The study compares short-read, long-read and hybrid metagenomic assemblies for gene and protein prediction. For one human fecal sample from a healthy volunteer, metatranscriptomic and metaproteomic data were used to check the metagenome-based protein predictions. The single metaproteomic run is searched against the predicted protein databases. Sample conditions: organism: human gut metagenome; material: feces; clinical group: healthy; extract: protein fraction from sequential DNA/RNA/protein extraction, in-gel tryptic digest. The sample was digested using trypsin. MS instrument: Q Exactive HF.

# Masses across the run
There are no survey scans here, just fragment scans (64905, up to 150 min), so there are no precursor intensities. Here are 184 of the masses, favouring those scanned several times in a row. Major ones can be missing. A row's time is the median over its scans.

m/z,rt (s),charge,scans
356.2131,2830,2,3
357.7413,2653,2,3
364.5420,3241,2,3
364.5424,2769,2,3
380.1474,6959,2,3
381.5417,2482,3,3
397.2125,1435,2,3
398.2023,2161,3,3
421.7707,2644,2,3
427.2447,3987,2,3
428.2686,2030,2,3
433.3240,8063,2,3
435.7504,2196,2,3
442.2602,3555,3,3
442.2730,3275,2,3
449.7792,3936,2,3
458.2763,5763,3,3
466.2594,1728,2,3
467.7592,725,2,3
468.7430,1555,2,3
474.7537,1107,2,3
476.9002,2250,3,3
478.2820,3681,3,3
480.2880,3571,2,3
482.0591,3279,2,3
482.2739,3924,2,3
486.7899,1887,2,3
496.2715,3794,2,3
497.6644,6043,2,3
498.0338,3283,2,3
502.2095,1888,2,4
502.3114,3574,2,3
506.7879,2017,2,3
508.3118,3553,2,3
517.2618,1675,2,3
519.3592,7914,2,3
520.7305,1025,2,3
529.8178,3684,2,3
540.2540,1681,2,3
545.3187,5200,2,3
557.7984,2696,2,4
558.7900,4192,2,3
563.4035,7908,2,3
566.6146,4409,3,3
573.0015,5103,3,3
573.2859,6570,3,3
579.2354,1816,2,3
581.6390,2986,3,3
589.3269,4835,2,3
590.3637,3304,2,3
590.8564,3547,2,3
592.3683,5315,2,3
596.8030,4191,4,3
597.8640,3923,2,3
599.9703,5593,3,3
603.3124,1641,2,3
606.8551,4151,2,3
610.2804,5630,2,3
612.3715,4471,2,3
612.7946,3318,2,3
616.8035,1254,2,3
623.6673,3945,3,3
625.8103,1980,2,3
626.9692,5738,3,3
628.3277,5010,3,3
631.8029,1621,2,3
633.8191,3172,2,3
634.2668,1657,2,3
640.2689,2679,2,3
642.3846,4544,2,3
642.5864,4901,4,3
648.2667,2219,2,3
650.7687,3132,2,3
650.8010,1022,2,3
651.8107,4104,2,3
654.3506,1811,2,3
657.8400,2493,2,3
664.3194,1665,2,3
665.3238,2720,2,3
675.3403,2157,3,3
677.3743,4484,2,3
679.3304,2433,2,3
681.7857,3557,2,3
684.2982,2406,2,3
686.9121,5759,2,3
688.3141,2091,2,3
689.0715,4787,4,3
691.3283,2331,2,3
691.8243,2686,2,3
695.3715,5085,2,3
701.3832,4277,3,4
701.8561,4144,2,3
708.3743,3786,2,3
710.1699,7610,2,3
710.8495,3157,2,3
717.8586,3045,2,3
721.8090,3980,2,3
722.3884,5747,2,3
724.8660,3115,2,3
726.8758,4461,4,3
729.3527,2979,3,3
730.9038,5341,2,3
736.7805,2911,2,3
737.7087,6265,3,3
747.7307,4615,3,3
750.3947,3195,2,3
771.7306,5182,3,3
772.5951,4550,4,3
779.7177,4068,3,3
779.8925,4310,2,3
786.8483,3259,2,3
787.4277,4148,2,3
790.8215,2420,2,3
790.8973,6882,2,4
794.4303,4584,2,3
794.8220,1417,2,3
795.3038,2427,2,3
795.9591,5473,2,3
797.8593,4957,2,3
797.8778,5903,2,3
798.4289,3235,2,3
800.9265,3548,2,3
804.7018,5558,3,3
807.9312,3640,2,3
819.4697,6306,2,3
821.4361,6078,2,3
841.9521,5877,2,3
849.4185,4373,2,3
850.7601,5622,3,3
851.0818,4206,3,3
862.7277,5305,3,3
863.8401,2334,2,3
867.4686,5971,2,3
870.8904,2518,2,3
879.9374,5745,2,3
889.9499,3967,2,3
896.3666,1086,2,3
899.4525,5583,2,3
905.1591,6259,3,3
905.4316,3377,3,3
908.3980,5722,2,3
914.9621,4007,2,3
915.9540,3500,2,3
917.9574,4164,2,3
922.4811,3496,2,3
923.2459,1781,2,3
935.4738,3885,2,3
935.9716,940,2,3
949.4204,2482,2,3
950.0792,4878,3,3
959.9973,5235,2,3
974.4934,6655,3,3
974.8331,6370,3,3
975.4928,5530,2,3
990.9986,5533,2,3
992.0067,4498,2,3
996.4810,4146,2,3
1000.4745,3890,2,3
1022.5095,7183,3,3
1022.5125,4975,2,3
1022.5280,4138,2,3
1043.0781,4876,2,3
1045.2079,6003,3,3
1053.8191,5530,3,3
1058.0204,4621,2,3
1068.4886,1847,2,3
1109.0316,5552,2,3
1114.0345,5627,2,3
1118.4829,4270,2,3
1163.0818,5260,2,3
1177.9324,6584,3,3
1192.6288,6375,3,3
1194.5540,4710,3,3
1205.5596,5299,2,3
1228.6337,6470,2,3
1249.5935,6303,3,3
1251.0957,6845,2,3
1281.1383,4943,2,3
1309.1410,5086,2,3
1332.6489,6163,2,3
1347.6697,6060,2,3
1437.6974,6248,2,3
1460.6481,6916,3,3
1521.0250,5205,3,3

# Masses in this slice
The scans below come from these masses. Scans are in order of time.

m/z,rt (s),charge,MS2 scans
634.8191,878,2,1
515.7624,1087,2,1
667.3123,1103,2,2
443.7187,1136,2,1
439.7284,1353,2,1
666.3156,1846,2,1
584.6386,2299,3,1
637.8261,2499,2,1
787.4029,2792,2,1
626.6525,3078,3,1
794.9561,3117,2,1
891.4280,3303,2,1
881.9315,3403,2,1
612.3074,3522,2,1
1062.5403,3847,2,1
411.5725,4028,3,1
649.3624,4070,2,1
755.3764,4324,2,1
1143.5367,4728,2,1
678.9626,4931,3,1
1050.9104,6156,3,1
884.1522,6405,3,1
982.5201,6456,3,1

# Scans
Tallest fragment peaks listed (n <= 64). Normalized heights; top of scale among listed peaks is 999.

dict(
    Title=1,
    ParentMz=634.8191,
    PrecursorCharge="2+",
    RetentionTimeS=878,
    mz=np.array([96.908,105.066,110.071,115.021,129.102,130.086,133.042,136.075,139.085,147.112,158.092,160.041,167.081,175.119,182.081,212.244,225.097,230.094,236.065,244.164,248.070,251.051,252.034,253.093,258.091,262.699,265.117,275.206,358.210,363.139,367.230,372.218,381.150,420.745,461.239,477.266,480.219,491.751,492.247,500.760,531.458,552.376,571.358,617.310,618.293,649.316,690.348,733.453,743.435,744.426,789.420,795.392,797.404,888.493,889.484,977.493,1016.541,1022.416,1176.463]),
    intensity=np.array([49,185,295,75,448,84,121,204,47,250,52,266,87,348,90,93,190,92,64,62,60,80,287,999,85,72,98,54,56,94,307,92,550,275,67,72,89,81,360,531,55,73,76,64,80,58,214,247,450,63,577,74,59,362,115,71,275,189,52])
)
Top hit: DHQVVQTTANR (confident)
Fragment ions:
* 110.071 = Imm-H
* 158.092 = y1-NH3
* 175.119 = y1
* 225.097 = a2
* 253.093 = b2
* 363.139 = b3-H2O
* 381.150 = b3
* 461.239 = y4
* 480.219 = b4
* 690.348 = y6
* 789.420 = y7
* 888.493 = y8
* 1016.541 = y9

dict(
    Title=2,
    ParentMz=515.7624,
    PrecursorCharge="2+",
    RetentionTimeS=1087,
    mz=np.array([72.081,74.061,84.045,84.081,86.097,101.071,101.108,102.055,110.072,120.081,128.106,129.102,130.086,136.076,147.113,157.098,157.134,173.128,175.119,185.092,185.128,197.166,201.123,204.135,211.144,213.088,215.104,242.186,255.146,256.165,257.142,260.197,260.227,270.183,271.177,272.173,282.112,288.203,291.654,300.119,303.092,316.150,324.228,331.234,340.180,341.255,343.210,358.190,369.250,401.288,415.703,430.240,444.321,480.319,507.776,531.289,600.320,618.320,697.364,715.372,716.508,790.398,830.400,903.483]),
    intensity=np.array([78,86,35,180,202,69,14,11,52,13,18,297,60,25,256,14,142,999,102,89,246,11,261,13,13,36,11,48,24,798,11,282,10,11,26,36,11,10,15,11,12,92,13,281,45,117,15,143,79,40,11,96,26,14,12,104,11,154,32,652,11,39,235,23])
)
Top hit: TVDPSTSAPR (confident)
Fragment ions:
* 72.081 = Imm-V
* 74.061 = a1
* 157.098 = int(PS-CO)
* 173.128 = a2
* 175.119 = y1
* 185.092 = int(PS)
* 201.123 = b2
* 213.088 = int(DP)
* 215.104 = int(VD)
* 255.146 = y2-NH3
* 257.142 = y5-H2O++
* 272.173 = y2
* 300.119 = int(DPS)
* 316.150 = b3
* 343.210 = y3
* 358.190 = y7++
* 415.703 = y8++
* 430.240 = y4
* 531.289 = y5
* 618.320 = y6
* 697.364 = y7-H2O
* 715.372 = y7
* 830.400 = y8

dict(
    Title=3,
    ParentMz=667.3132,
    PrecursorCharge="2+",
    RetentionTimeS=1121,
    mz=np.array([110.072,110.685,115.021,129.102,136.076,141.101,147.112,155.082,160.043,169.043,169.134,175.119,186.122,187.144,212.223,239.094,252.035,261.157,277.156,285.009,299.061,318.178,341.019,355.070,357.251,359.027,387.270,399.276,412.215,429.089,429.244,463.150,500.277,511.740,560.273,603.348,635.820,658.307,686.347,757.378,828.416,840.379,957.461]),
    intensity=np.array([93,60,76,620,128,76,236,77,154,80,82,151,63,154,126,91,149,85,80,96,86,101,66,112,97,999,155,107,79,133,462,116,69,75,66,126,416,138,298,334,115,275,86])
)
Top hit: IDM(ox)EAAGEAPANK selected as M+1 (confident)
Fragment ions:
* 129.102 = y1-H2O
* 147.112 = y1
* 261.157 = y2
* 412.215 = y4-NH3
* 429.244 = y4
* 463.150 = int(DM(ox)EA)
* 500.277 = y5
* 686.347 = y7
* 757.378 = y8
* 828.416 = y9
* 957.461 = y10

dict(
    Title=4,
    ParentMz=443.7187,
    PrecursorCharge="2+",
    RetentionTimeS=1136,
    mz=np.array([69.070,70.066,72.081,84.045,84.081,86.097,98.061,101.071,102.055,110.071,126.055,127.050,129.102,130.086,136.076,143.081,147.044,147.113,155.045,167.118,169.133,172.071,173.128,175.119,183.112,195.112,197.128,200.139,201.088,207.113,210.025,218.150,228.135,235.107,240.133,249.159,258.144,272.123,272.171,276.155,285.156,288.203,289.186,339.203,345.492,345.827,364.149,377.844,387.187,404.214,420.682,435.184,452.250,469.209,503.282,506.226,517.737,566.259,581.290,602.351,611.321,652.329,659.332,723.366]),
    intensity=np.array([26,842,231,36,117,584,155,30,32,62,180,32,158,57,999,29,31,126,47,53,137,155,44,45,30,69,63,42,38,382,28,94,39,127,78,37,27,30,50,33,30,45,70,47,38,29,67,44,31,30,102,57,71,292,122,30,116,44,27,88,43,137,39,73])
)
Top hit: YAAEYAAK (confident)
Fragment ions:
* 84.045 = Imm-E-H2O
* 84.081 = Imm-K-NH3
* 102.055 = Imm-E
* 129.102 = y1-H2O
* 130.086 = y1-NH3
* 136.076 = Imm-Y
* 147.113 = y1
* 200.139 = y2-H2O
* 207.113 = a2
* 218.150 = y2
* 235.107 = b2
* 272.123 = int(AAE)
* 289.186 = y3
* 364.149 = int(AEY)
* 435.184 = b4
* 452.250 = y4
* 581.290 = y5
* 652.329 = y6
* 723.366 = y7

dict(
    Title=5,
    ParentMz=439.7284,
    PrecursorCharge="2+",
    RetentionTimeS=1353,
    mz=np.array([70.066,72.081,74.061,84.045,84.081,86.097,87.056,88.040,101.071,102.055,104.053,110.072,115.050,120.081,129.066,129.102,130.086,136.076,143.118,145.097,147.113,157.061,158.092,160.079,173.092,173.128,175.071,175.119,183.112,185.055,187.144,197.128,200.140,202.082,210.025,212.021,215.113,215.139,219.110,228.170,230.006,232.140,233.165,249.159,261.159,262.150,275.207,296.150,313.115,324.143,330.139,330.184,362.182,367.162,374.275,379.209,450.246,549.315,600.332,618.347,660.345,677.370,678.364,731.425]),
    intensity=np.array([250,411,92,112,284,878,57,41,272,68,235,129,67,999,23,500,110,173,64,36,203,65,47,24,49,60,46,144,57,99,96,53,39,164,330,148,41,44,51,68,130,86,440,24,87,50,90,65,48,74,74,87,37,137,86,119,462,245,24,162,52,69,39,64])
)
Top hit: SNQVAFGR (confident)
Fragment ions:
* 72.081 = Imm-V
* 84.045 = Imm-Q-NH3
* 87.056 = Imm-N
* 101.071 = Imm-Q
* 120.081 = Imm-F
* 158.092 = y1-NH3
* 175.119 = y1
* 185.055 = b2-NH3
* 202.082 = b2
* 215.113 = y2-NH3
* 232.140 = y2
* 313.115 = b3-NH3
* 330.139 = b3
* 362.182 = y3-NH3
* 379.209 = y3
* 450.246 = y4
* 549.315 = y5
* 660.345 = y6-NH3
* 677.370 = y6

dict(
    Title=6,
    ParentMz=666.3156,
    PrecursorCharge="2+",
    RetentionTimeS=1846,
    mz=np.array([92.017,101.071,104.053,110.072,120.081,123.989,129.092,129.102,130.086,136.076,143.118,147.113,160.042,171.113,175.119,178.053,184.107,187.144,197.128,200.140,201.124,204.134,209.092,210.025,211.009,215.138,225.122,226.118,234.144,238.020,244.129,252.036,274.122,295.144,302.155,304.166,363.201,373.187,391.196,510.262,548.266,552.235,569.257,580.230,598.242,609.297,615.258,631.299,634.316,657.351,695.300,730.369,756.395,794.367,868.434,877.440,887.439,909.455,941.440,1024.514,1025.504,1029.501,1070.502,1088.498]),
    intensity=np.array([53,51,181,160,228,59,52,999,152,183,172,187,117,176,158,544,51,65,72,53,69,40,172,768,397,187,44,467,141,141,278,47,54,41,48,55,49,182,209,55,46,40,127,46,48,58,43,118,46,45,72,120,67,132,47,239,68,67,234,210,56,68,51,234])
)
Top hit: DKFFVM(ox)NEASK (probable)
Fragment ions:
* 104.053 = Imm-M
* 120.081 = Imm-F
* 129.102 = y1-H2O
* 130.086 = y1-NH3
* 147.113 = y1
* 226.118 = b2-H2O
* 234.144 = y2
* 244.129 = b2
* 363.201 = a3
* 373.187 = b3-H2O
* 391.196 = b3
* 548.266 = y5
* 631.299 = y6-CH4SO
* 634.316 = prec-CH4SO++
* 695.300 = y6
* 730.369 = y7-CH4SO
* 794.367 = y7
* 877.440 = y8-CH4SO
* 941.440 = y8
* 1070.502 = y9-H2O
* 1088.498 = y9

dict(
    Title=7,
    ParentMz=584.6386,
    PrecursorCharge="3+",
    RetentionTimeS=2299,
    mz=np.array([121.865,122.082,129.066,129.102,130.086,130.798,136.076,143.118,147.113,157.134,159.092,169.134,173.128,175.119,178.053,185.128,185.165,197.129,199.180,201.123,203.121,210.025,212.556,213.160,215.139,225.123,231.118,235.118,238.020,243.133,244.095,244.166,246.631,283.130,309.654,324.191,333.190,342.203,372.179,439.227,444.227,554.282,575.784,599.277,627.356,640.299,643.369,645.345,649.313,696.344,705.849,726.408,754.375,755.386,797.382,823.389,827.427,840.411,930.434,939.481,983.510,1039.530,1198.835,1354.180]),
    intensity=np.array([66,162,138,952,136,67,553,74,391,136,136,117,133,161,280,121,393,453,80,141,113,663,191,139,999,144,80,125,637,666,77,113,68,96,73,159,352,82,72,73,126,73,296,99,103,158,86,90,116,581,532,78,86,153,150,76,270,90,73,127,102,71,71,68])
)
Top hit: ELVLEENKTPHEWK (confident)
Fragment ions:
* 129.102 = y1-H2O
* 130.086 = y1-NH3
* 147.113 = y1
* 159.092 = Imm-W
* 185.165 = int(LV-CO)
* 213.160 = int(LV)
* 215.139 = a2
* 225.123 = b2-H2O
* 235.118 = int(PH)
* 243.133 = b2
* 324.191 = b3-H2O
* 333.190 = y2
* 342.203 = b3
* 444.227 = y3-H2O
* 575.784 = y9-H2O++
* 640.299 = y10-H2O++
* 649.313 = y10++
* 696.344 = y5
* 705.849 = y11++
* 755.386 = y12++
* 797.382 = y6
* 1039.530 = y8

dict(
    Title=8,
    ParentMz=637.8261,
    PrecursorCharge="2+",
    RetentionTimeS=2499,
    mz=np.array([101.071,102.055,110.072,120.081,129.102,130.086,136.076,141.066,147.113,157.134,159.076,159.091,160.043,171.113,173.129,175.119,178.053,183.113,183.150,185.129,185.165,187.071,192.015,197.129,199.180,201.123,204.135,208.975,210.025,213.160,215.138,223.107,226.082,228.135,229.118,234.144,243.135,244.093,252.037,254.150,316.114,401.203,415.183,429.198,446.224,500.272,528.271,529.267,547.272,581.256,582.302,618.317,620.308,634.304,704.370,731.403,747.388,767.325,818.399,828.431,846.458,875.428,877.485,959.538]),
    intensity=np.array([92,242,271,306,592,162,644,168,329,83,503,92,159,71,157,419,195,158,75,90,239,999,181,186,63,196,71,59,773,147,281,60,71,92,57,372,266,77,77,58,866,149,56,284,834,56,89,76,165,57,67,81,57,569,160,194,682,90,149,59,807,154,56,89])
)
Top hit: GEEIVISTPDSK (confident)
Fragment ions:
* 102.055 = Imm-E
* 129.102 = y1-H2O
* 130.086 = y1-NH3
* 147.113 = y1
* 159.076 = a2
* 173.129 = int(IS-CO)
* 183.113 = int(IS-H2O)
* 185.165 = int(IV-CO)
* 187.071 = b2
* 201.123 = int(IS)
* 213.160 = int(IV)
* 215.138 = int(EI-CO)
* 234.144 = y2
* 243.135 = int(EI)
* 316.114 = b3
* 401.203 = a4
* 429.198 = b4
* 446.224 = y4
* 500.272 = a5
* 528.271 = b5
* 529.267 = y5-H2O
* 547.272 = y5
* 634.304 = y6
* 747.388 = y7
* 846.458 = y8
* 959.538 = y9

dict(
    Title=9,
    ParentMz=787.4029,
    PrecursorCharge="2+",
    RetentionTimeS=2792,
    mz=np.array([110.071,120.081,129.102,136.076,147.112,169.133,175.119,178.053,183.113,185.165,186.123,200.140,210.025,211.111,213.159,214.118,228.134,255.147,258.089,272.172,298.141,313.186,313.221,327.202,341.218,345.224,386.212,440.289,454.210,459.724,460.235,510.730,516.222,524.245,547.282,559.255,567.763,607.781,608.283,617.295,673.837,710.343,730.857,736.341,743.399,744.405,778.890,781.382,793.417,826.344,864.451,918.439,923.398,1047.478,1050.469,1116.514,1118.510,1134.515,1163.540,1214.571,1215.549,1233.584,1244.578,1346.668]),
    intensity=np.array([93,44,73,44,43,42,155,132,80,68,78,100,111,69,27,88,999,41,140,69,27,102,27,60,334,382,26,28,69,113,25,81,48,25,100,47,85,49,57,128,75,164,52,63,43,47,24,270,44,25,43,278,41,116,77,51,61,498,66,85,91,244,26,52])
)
Top hit: LNIVSEHAYSDGLR (confident)
Fragment ions:
* 110.071 = Imm-H
* 136.076 = Imm-Y
* 175.119 = y1
* 185.165 = int(IV-CO)
* 200.140 = a2
* 213.159 = int(IV)
* 228.134 = b2
* 313.221 = a3
* 327.202 = int(NIV)
* 341.218 = b3
* 345.224 = y3
* 440.289 = b4
* 459.724 = y8++
* 524.245 = y9++
* 547.282 = y5
* 567.763 = y10++
* 617.295 = y11++
* 673.837 = y12++
* 710.343 = y6
* 730.857 = y13++
* 778.890 = prec-NH3++
* 781.382 = y7
* 793.417 = b7
* 864.451 = b8
* 918.439 = y8
* 1047.478 = y9
* 1116.514 = y10-H2O
* 1134.515 = y10
* 1233.584 = y11
* 1346.668 = y12

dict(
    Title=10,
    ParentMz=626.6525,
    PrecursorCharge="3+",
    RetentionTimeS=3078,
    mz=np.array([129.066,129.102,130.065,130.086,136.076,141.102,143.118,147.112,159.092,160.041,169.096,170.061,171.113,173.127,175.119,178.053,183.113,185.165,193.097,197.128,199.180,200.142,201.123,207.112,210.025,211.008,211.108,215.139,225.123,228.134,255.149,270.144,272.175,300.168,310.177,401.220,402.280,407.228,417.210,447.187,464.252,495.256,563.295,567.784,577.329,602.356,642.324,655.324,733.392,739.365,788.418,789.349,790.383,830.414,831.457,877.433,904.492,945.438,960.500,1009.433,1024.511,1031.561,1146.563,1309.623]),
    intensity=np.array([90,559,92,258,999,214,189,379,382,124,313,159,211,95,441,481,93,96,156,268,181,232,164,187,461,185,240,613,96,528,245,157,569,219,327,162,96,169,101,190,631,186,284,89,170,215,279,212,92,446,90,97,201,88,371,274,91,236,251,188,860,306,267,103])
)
Top hit: WLTPAYDAETQAEVKR (confident)
Fragment ions:
* 136.076 = Imm-Y
* 159.092 = Imm-W
* 175.119 = y1
* 270.144 = int(TPA)
* 272.175 = a2
* 300.168 = b2
* 401.220 = b3
* 402.280 = y3
* 407.228 = y7-H2O++
* 447.187 = int(PAYD)
* 602.356 = y5
* 655.324 = y11++
* 739.365 = y13++
* 831.457 = y7
* 960.500 = y8
* 1031.561 = y9
* 1146.563 = y10
* 1309.623 = y11

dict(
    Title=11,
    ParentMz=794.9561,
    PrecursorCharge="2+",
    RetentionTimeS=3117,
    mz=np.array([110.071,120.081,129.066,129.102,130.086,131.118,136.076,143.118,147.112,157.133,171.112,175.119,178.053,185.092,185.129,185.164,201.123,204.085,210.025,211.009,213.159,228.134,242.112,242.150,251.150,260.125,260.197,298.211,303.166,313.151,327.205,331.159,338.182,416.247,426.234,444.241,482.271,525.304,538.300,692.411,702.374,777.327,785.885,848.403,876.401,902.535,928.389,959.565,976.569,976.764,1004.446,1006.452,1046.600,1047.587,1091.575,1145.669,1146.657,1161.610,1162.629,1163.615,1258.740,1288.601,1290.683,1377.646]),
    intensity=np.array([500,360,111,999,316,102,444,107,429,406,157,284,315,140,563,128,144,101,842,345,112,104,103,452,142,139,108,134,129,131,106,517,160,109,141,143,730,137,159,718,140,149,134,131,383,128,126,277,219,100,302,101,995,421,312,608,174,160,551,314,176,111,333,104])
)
Top hit: TTGAIVSGPIPLPTHK (confident)
Fragment ions:
* 110.071 = Imm-H
* 129.102 = y1-H2O
* 130.086 = y1-NH3
* 147.112 = y1
* 185.092 = b2-H2O
* 242.112 = b3-H2O
* 242.150 = int(GAI)
* 260.125 = b3
* 303.166 = a4
* 313.151 = b4-H2O
* 331.159 = b4
* 416.247 = a5
* 426.234 = b5-H2O
* 444.241 = b5
* 482.271 = y4
* 525.304 = b6-H2O
* 692.411 = y6
* 902.535 = y8
* 959.565 = y9
* 1046.600 = y10
* 1145.669 = y11
* 1258.740 = y12

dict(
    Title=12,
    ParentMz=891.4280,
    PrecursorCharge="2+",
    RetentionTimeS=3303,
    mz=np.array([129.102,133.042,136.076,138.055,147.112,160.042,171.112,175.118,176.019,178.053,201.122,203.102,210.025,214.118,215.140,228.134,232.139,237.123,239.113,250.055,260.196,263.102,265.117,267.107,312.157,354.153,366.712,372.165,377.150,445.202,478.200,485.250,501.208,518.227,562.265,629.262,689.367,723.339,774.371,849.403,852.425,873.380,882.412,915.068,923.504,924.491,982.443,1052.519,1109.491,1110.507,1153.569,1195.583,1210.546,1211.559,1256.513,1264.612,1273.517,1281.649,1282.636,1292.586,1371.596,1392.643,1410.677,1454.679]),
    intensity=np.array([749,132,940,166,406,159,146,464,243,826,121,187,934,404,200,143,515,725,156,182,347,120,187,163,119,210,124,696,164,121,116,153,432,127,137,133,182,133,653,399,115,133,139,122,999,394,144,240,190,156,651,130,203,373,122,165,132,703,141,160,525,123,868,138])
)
Top hit: AYHEQTEPLVEFYR (confident)
Fragment ions:
* 136.076 = Imm-Y
* 175.118 = y1
* 354.153 = b3-H2O
* 372.165 = b3
* 485.250 = y3
* 501.208 = b4
* 629.262 = b5
* 774.371 = y12++
* 882.412 = prec-H2O++
* 923.504 = y7
* 1153.569 = y9
* 1264.612 = y10-NH3
* 1281.649 = y10
* 1410.677 = y11

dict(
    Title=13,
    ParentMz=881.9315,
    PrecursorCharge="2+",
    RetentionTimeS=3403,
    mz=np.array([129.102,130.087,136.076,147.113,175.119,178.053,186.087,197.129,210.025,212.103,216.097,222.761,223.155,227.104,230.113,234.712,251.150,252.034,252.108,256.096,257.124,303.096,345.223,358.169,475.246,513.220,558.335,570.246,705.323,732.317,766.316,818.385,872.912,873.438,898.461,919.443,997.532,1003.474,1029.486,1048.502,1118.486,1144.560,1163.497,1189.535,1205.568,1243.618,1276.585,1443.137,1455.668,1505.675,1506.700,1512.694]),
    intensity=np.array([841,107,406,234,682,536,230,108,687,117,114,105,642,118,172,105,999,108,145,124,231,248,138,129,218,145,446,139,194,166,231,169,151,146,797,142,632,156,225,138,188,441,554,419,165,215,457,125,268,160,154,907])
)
Top hit: HLGPDMDVPAGDIGVGGR (probable)
Fragment ions:
* 175.119 = y1
* 223.155 = a2
* 251.150 = b2
* 558.335 = y6
* 766.316 = b7
* 872.912 = prec-H2O++
* 898.461 = y10
* 997.532 = y11
* 1243.618 = y13
* 1455.668 = y15
* 1512.694 = y16

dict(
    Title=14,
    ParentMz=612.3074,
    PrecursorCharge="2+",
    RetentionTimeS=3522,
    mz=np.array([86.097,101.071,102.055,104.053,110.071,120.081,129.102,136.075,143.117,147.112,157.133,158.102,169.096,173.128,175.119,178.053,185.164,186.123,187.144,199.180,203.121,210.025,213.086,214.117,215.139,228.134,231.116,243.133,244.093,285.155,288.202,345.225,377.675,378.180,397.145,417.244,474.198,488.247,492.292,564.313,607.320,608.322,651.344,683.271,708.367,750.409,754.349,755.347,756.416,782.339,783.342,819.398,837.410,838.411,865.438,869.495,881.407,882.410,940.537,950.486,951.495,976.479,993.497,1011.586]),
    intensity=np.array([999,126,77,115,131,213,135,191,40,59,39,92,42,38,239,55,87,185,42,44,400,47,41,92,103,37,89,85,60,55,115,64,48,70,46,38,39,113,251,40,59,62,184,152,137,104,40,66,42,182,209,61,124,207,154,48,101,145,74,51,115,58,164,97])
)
Top hit: MVQDVSFELR (confident)
Fragment ions:
* 86.097 = Imm-L/I
* 101.071 = Imm-Q
* 102.055 = Imm-E
* 104.053 = Imm-M
* 120.081 = Imm-F
* 175.119 = y1
* 203.121 = a2
* 215.139 = int(EL-CO)
* 228.134 = int(VQ)
* 231.116 = b2
* 243.133 = int(EL)
* 244.093 = int(QD)
* 288.202 = y2
* 417.244 = y3
* 474.198 = b4
* 488.247 = y8-H2O++
* 564.313 = y4
* 651.344 = y5
* 750.409 = y6
* 865.438 = y7
* 993.497 = y8
Probable co-eluting peptide: ASQHGSDVVIETDFGLR, 3+, precursor 610.97. Ions: y3 345.225, y4 492.292, y5 607.320, b7 683.271, y6 708.367, b8 782.339, y7 837.410, b9 881.407, y8 950.486

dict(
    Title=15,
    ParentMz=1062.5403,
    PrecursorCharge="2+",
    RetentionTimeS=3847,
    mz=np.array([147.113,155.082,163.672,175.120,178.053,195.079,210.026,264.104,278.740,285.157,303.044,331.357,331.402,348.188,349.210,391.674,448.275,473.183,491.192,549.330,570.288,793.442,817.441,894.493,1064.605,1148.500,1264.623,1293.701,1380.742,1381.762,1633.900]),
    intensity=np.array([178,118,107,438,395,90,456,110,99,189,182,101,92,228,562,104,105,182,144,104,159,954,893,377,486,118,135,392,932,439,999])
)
Top hit: ATTGC(cam)PGVSTQGLTPFTVTTK (confident)
Fragment ions:
* 147.113 = y1
* 155.082 = b2-H2O
* 349.210 = y3
* 448.275 = y4
* 473.183 = b5-H2O
* 491.192 = b5
* 549.330 = y5
* 570.288 = int(PGVSTQ)
* 793.442 = y7
* 817.441 = y16++
* 894.493 = y8
* 1064.605 = y10
* 1293.701 = y12
* 1380.742 = y13
* 1633.900 = y16

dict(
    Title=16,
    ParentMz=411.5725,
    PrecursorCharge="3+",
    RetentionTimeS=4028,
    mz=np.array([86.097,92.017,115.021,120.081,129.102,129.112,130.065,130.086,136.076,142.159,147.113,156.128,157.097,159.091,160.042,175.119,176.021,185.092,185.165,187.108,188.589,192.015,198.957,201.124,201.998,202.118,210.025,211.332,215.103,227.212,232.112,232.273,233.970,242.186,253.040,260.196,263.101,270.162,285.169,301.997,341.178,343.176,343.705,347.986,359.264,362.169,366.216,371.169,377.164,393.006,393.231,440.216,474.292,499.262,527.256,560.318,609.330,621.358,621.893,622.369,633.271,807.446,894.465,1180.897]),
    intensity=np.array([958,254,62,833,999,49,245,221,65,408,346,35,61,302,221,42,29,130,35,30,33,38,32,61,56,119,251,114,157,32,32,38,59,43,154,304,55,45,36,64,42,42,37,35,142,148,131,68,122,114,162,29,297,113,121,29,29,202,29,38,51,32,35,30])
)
Top hit: IKPSWFDVLK (confident)
Fragment ions:
* 86.097 = Imm-L/I
* 120.081 = Imm-F
* 129.102 = y1-H2O
* 130.086 = y1-NH3
* 147.113 = y1
* 157.097 = int(PS-CO)
* 159.091 = Imm-W
* 185.092 = int(PS)
* 187.108 = int(DV-CO)
* 215.103 = int(DV)
* 242.186 = b2
* 260.196 = y2
* 263.101 = int(FD)
* 359.264 = y3
* 362.169 = int(FDV)
* 371.169 = int(PSW)
* 474.292 = y4
* 499.262 = int(KPSW)
* 560.318 = y9++
* 621.358 = y5
* 807.446 = y6
* 894.465 = y7

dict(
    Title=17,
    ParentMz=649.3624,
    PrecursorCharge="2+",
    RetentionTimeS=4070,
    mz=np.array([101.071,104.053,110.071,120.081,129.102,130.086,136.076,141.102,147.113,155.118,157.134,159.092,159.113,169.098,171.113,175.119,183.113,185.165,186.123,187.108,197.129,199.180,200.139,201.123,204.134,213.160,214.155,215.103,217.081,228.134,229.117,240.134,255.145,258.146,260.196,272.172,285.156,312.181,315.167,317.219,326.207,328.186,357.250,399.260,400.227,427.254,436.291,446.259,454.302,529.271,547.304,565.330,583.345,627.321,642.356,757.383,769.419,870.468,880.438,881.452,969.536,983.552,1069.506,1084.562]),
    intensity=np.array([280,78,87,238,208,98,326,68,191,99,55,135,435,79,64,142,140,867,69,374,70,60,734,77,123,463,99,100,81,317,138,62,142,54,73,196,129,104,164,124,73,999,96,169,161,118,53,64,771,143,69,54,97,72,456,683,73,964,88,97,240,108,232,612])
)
Top hit: VLDVIDLEQPR selected as M+1 (probable)
Fragment ions:
* 101.071 = Imm-Q
* 175.119 = y1
* 185.165 = a2
* 187.108 = int(DV-CO)
* 201.123 = int(LD-CO)
* 213.160 = b2
* 215.103 = int(DV)
* 229.117 = int(LD)
* 255.145 = y2-NH3
* 272.172 = y2
* 328.186 = b3
* 399.260 = a4
* 400.227 = y3
* 427.254 = b4
* 529.271 = y4
* 642.356 = y5
* 757.383 = y6
* 870.468 = y7
* 969.536 = y8
* 1084.562 = y9

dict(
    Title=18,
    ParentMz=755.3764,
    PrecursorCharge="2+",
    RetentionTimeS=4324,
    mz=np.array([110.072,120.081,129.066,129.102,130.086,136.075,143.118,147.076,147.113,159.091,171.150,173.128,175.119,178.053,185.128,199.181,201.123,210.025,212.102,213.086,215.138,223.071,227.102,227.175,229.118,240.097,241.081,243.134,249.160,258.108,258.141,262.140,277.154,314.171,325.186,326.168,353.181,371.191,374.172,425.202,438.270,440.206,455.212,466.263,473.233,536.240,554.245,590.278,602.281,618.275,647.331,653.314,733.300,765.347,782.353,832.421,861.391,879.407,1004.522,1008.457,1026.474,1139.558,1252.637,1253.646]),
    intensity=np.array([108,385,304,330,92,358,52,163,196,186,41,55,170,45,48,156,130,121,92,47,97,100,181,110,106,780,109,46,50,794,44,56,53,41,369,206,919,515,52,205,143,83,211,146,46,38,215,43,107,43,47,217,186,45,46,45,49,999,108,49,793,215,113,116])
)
Top hit: EQLIFPEVEYDK (confident)
Fragment ions:
* 120.081 = Imm-F
* 129.102 = y1-H2O
* 130.086 = y1-NH3
* 136.075 = Imm-Y
* 147.113 = y1
* 199.181 = int(LI-CO)
* 201.123 = int(EV-CO)
* 227.102 = int(PE)
* 227.175 = int(LI)
* 229.118 = int(EV)
* 240.097 = b2-H2O
* 241.081 = b2-NH3
* 258.108 = b2
* 262.140 = y2
* 326.168 = int(PEV)
* 353.181 = b3-H2O
* 371.191 = b3
* 374.172 = int(FPE)
* 425.202 = y3
* 440.206 = y7++
* 455.212 = int(PEVE)
* 466.263 = b4-H2O
* 536.240 = y4-H2O
* 554.245 = y4
* 618.275 = int(PEVEY)
* 653.314 = y5
* 733.300 = int(PEVEYD)
* 782.353 = y6
* 861.391 = y7-H2O
* 879.407 = y7
* 1008.457 = y8-H2O
* 1026.474 = y8
* 1139.558 = y9
* 1252.637 = y10
* 1253.646 = y10 isotope

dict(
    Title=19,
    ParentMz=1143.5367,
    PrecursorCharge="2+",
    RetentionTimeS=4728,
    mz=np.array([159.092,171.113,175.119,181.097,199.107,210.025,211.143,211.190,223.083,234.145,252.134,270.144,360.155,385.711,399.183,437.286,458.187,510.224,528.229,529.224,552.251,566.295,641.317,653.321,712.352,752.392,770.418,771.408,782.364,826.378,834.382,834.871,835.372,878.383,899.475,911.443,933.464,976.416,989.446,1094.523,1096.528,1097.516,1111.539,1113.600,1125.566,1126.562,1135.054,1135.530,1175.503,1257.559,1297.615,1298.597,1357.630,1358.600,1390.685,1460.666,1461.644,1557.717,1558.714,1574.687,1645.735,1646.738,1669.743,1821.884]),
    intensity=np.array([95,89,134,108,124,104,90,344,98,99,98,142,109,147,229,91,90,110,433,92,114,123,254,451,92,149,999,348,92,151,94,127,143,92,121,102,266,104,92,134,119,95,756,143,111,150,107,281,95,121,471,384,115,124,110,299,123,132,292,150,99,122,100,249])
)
Top hit: PTAEELANYGEPDFVSFNASK (confident)
Fragment ions:
* 171.113 = a2
* 181.097 = b2-H2O
* 199.107 = b2
* 234.145 = y2
* 252.134 = b3-H2O
* 270.144 = b3
* 360.155 = int(PDF)
* 399.183 = b4
* 510.224 = b5-H2O
* 528.229 = b5
* 566.295 = y5
* 641.317 = b6
* 653.321 = y6
* 712.352 = b7
* 752.392 = y7
* 826.378 = b8
* 899.475 = y8
* 989.446 = b9
* 1094.523 = y10-NH3
* 1111.539 = y10
* 1175.503 = b11
* 1297.615 = y12
* 1460.666 = y13
* 1574.687 = y14
* 1645.735 = y15
* 1646.738 = y15 isotope

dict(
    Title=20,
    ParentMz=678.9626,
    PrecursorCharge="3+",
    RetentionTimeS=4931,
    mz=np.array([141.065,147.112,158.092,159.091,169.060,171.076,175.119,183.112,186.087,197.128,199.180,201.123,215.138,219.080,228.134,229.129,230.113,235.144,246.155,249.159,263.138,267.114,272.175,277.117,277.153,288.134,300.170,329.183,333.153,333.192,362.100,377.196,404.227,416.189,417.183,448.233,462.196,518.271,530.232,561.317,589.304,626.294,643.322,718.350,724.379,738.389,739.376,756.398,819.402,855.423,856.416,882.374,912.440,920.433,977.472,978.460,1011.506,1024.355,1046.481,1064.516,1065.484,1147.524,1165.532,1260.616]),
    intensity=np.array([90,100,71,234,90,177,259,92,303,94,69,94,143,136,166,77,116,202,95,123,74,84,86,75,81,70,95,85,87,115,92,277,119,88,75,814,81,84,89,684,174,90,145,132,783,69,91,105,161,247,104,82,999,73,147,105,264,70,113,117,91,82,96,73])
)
Top hit: ANFEGEC(cam)SEVGMYLAMAR (confident)
Fragment ions:
* 158.092 = a2
* 169.060 = b2-NH3
* 175.119 = y1
* 186.087 = b2
* 229.129 = y2-NH3
* 246.155 = y2
* 249.159 = int(YL-CO)
* 277.117 = int(FE)
* 277.153 = int(YL)
* 288.134 = int(VGM)
* 333.153 = b3
* 377.196 = y3
* 448.233 = y4
* 462.196 = b4
* 561.317 = y5
* 724.379 = y6
* 855.423 = y7
* 912.440 = y8
* 1011.506 = y9
* 1024.355 = b9

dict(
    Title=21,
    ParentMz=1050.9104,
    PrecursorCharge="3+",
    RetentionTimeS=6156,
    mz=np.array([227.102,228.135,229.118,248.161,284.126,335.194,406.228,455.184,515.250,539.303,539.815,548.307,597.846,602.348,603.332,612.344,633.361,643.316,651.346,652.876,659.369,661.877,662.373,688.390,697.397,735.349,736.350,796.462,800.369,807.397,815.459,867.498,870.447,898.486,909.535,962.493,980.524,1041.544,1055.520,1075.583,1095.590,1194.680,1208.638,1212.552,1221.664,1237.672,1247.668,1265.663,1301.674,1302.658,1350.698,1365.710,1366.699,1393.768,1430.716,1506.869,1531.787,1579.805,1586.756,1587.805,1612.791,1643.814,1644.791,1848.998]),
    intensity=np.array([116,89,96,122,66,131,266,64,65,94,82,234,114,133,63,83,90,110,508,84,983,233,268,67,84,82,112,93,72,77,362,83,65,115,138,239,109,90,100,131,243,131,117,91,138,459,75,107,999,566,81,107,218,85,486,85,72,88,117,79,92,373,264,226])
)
Top hit: ELGVKPLATWVAGALGGVEPEIM(ox)GVGPVASTK selected as M+1 (confident)
Fragment ions:
* 227.102 = int(EP)
* 228.135 = int(VAG)
* 229.118 = int(VE)
* 248.161 = y2
* 335.194 = y3
* 406.228 = y4
* 539.303 = b10-H2O++
* 548.307 = b10++
* 597.846 = b11++
* 602.348 = y6
* 633.361 = b12++
* 651.346 = y13++
* 652.876 = b13-H2O++
* 659.369 = y7
* 661.877 = b13++
* 662.373 = b13++ isotope
* 688.390 = b14-H2O++
* 697.397 = b14++
* 815.459 = y9
* 870.447 = y18-NH3++
* 909.535 = b9
* 962.493 = y10
* 1075.583 = y11
* 1194.680 = b11
* 1237.672 = b25-NH3++
* 1265.663 = b26-H2O++
* 1301.674 = y13
* 1393.768 = b14
* 1430.716 = y14
* 1506.869 = b15
* 1643.814 = y17
* 1848.998 = b19

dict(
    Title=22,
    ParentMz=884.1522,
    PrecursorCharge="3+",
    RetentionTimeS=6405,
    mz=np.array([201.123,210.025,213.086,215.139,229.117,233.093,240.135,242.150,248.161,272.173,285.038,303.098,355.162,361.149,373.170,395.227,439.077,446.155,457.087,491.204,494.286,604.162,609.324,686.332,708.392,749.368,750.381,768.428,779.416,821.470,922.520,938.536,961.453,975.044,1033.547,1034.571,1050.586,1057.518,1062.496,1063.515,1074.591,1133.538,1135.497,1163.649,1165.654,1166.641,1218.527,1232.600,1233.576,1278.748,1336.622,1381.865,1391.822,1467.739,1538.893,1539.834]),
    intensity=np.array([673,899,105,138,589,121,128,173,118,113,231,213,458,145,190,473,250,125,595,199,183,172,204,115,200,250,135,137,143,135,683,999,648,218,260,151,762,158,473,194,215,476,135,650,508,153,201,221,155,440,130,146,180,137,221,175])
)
Top hit: DLGSIQSPQNAFLLNLGLETLHLR selected as M+1 (probable)
Fragment ions:
* 201.123 = a2
* 229.117 = b2
* 355.162 = b4-H2O
* 373.170 = b4
* 768.428 = y6
* 938.536 = y8
* 975.044 = y17++
* 1165.654 = y10
* 1278.748 = y11
* 1391.822 = y12
* 1467.739 = b14-NH3
* 1538.893 = y13

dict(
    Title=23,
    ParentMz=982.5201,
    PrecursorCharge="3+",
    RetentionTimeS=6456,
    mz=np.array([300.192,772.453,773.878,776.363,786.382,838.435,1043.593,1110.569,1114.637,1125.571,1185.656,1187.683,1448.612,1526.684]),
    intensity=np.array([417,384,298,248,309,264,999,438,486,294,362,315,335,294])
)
Top hit: TVVWNGPM(ox)GVFENPTLAAGTLAVAEALAK selected as M+2 (possible); or TVVWN(deam)GPM(ox)GVFENPTLAAGTLAVAEALAK selected as M+1 (unlikely)
Fragment ions (first sequence):
* 300.192 = b3
* 772.453 = y8
* 1043.593 = y11
* 1114.637 = y12
* 1526.684 = b14-H2O

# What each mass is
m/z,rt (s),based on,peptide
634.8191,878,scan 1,DHQVVQTTANR
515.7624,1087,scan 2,TVDPSTSAPR
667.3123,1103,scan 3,IDM(ox)EAAGEAPANK selected as M+1
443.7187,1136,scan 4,YAAEYAAK
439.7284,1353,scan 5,SNQVAFGR
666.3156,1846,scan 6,DKFFVM(ox)NEASK
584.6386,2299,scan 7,ELVLEENKTPHEWK
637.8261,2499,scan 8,GEEIVISTPDSK
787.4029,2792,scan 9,LNIVSEHAYSDGLR
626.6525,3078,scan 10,WLTPAYDAETQAEVKR
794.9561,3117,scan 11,TTGAIVSGPIPLPTHK
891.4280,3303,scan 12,AYHEQTEPLVEFYR
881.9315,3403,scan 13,HLGPDMDVPAGDIGVGGR
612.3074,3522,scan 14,MVQDVSFELR
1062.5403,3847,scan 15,ATTGC(cam)PGVSTQGLTPFTVTTK
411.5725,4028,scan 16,IKPSWFDVLK
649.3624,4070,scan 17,VLDVIDLEQPR selected as M+1
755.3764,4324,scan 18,EQLIFPEVEYDK
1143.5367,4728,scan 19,PTAEELANYGEPDFVSFNASK
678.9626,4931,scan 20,ANFEGEC(cam)SEVGMYLAMAR
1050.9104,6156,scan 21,ELGVKPLATWVAGALGGVEPEIM(ox)GVGPVASTK selected as M+1
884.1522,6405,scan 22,DLGSIQSPQNAFLLNLGLETLHLR selected as M+1
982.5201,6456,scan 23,TVVWNGPM(ox)GVFENPTLAAGTLAVAEALAK selected as M+2 (only a guess)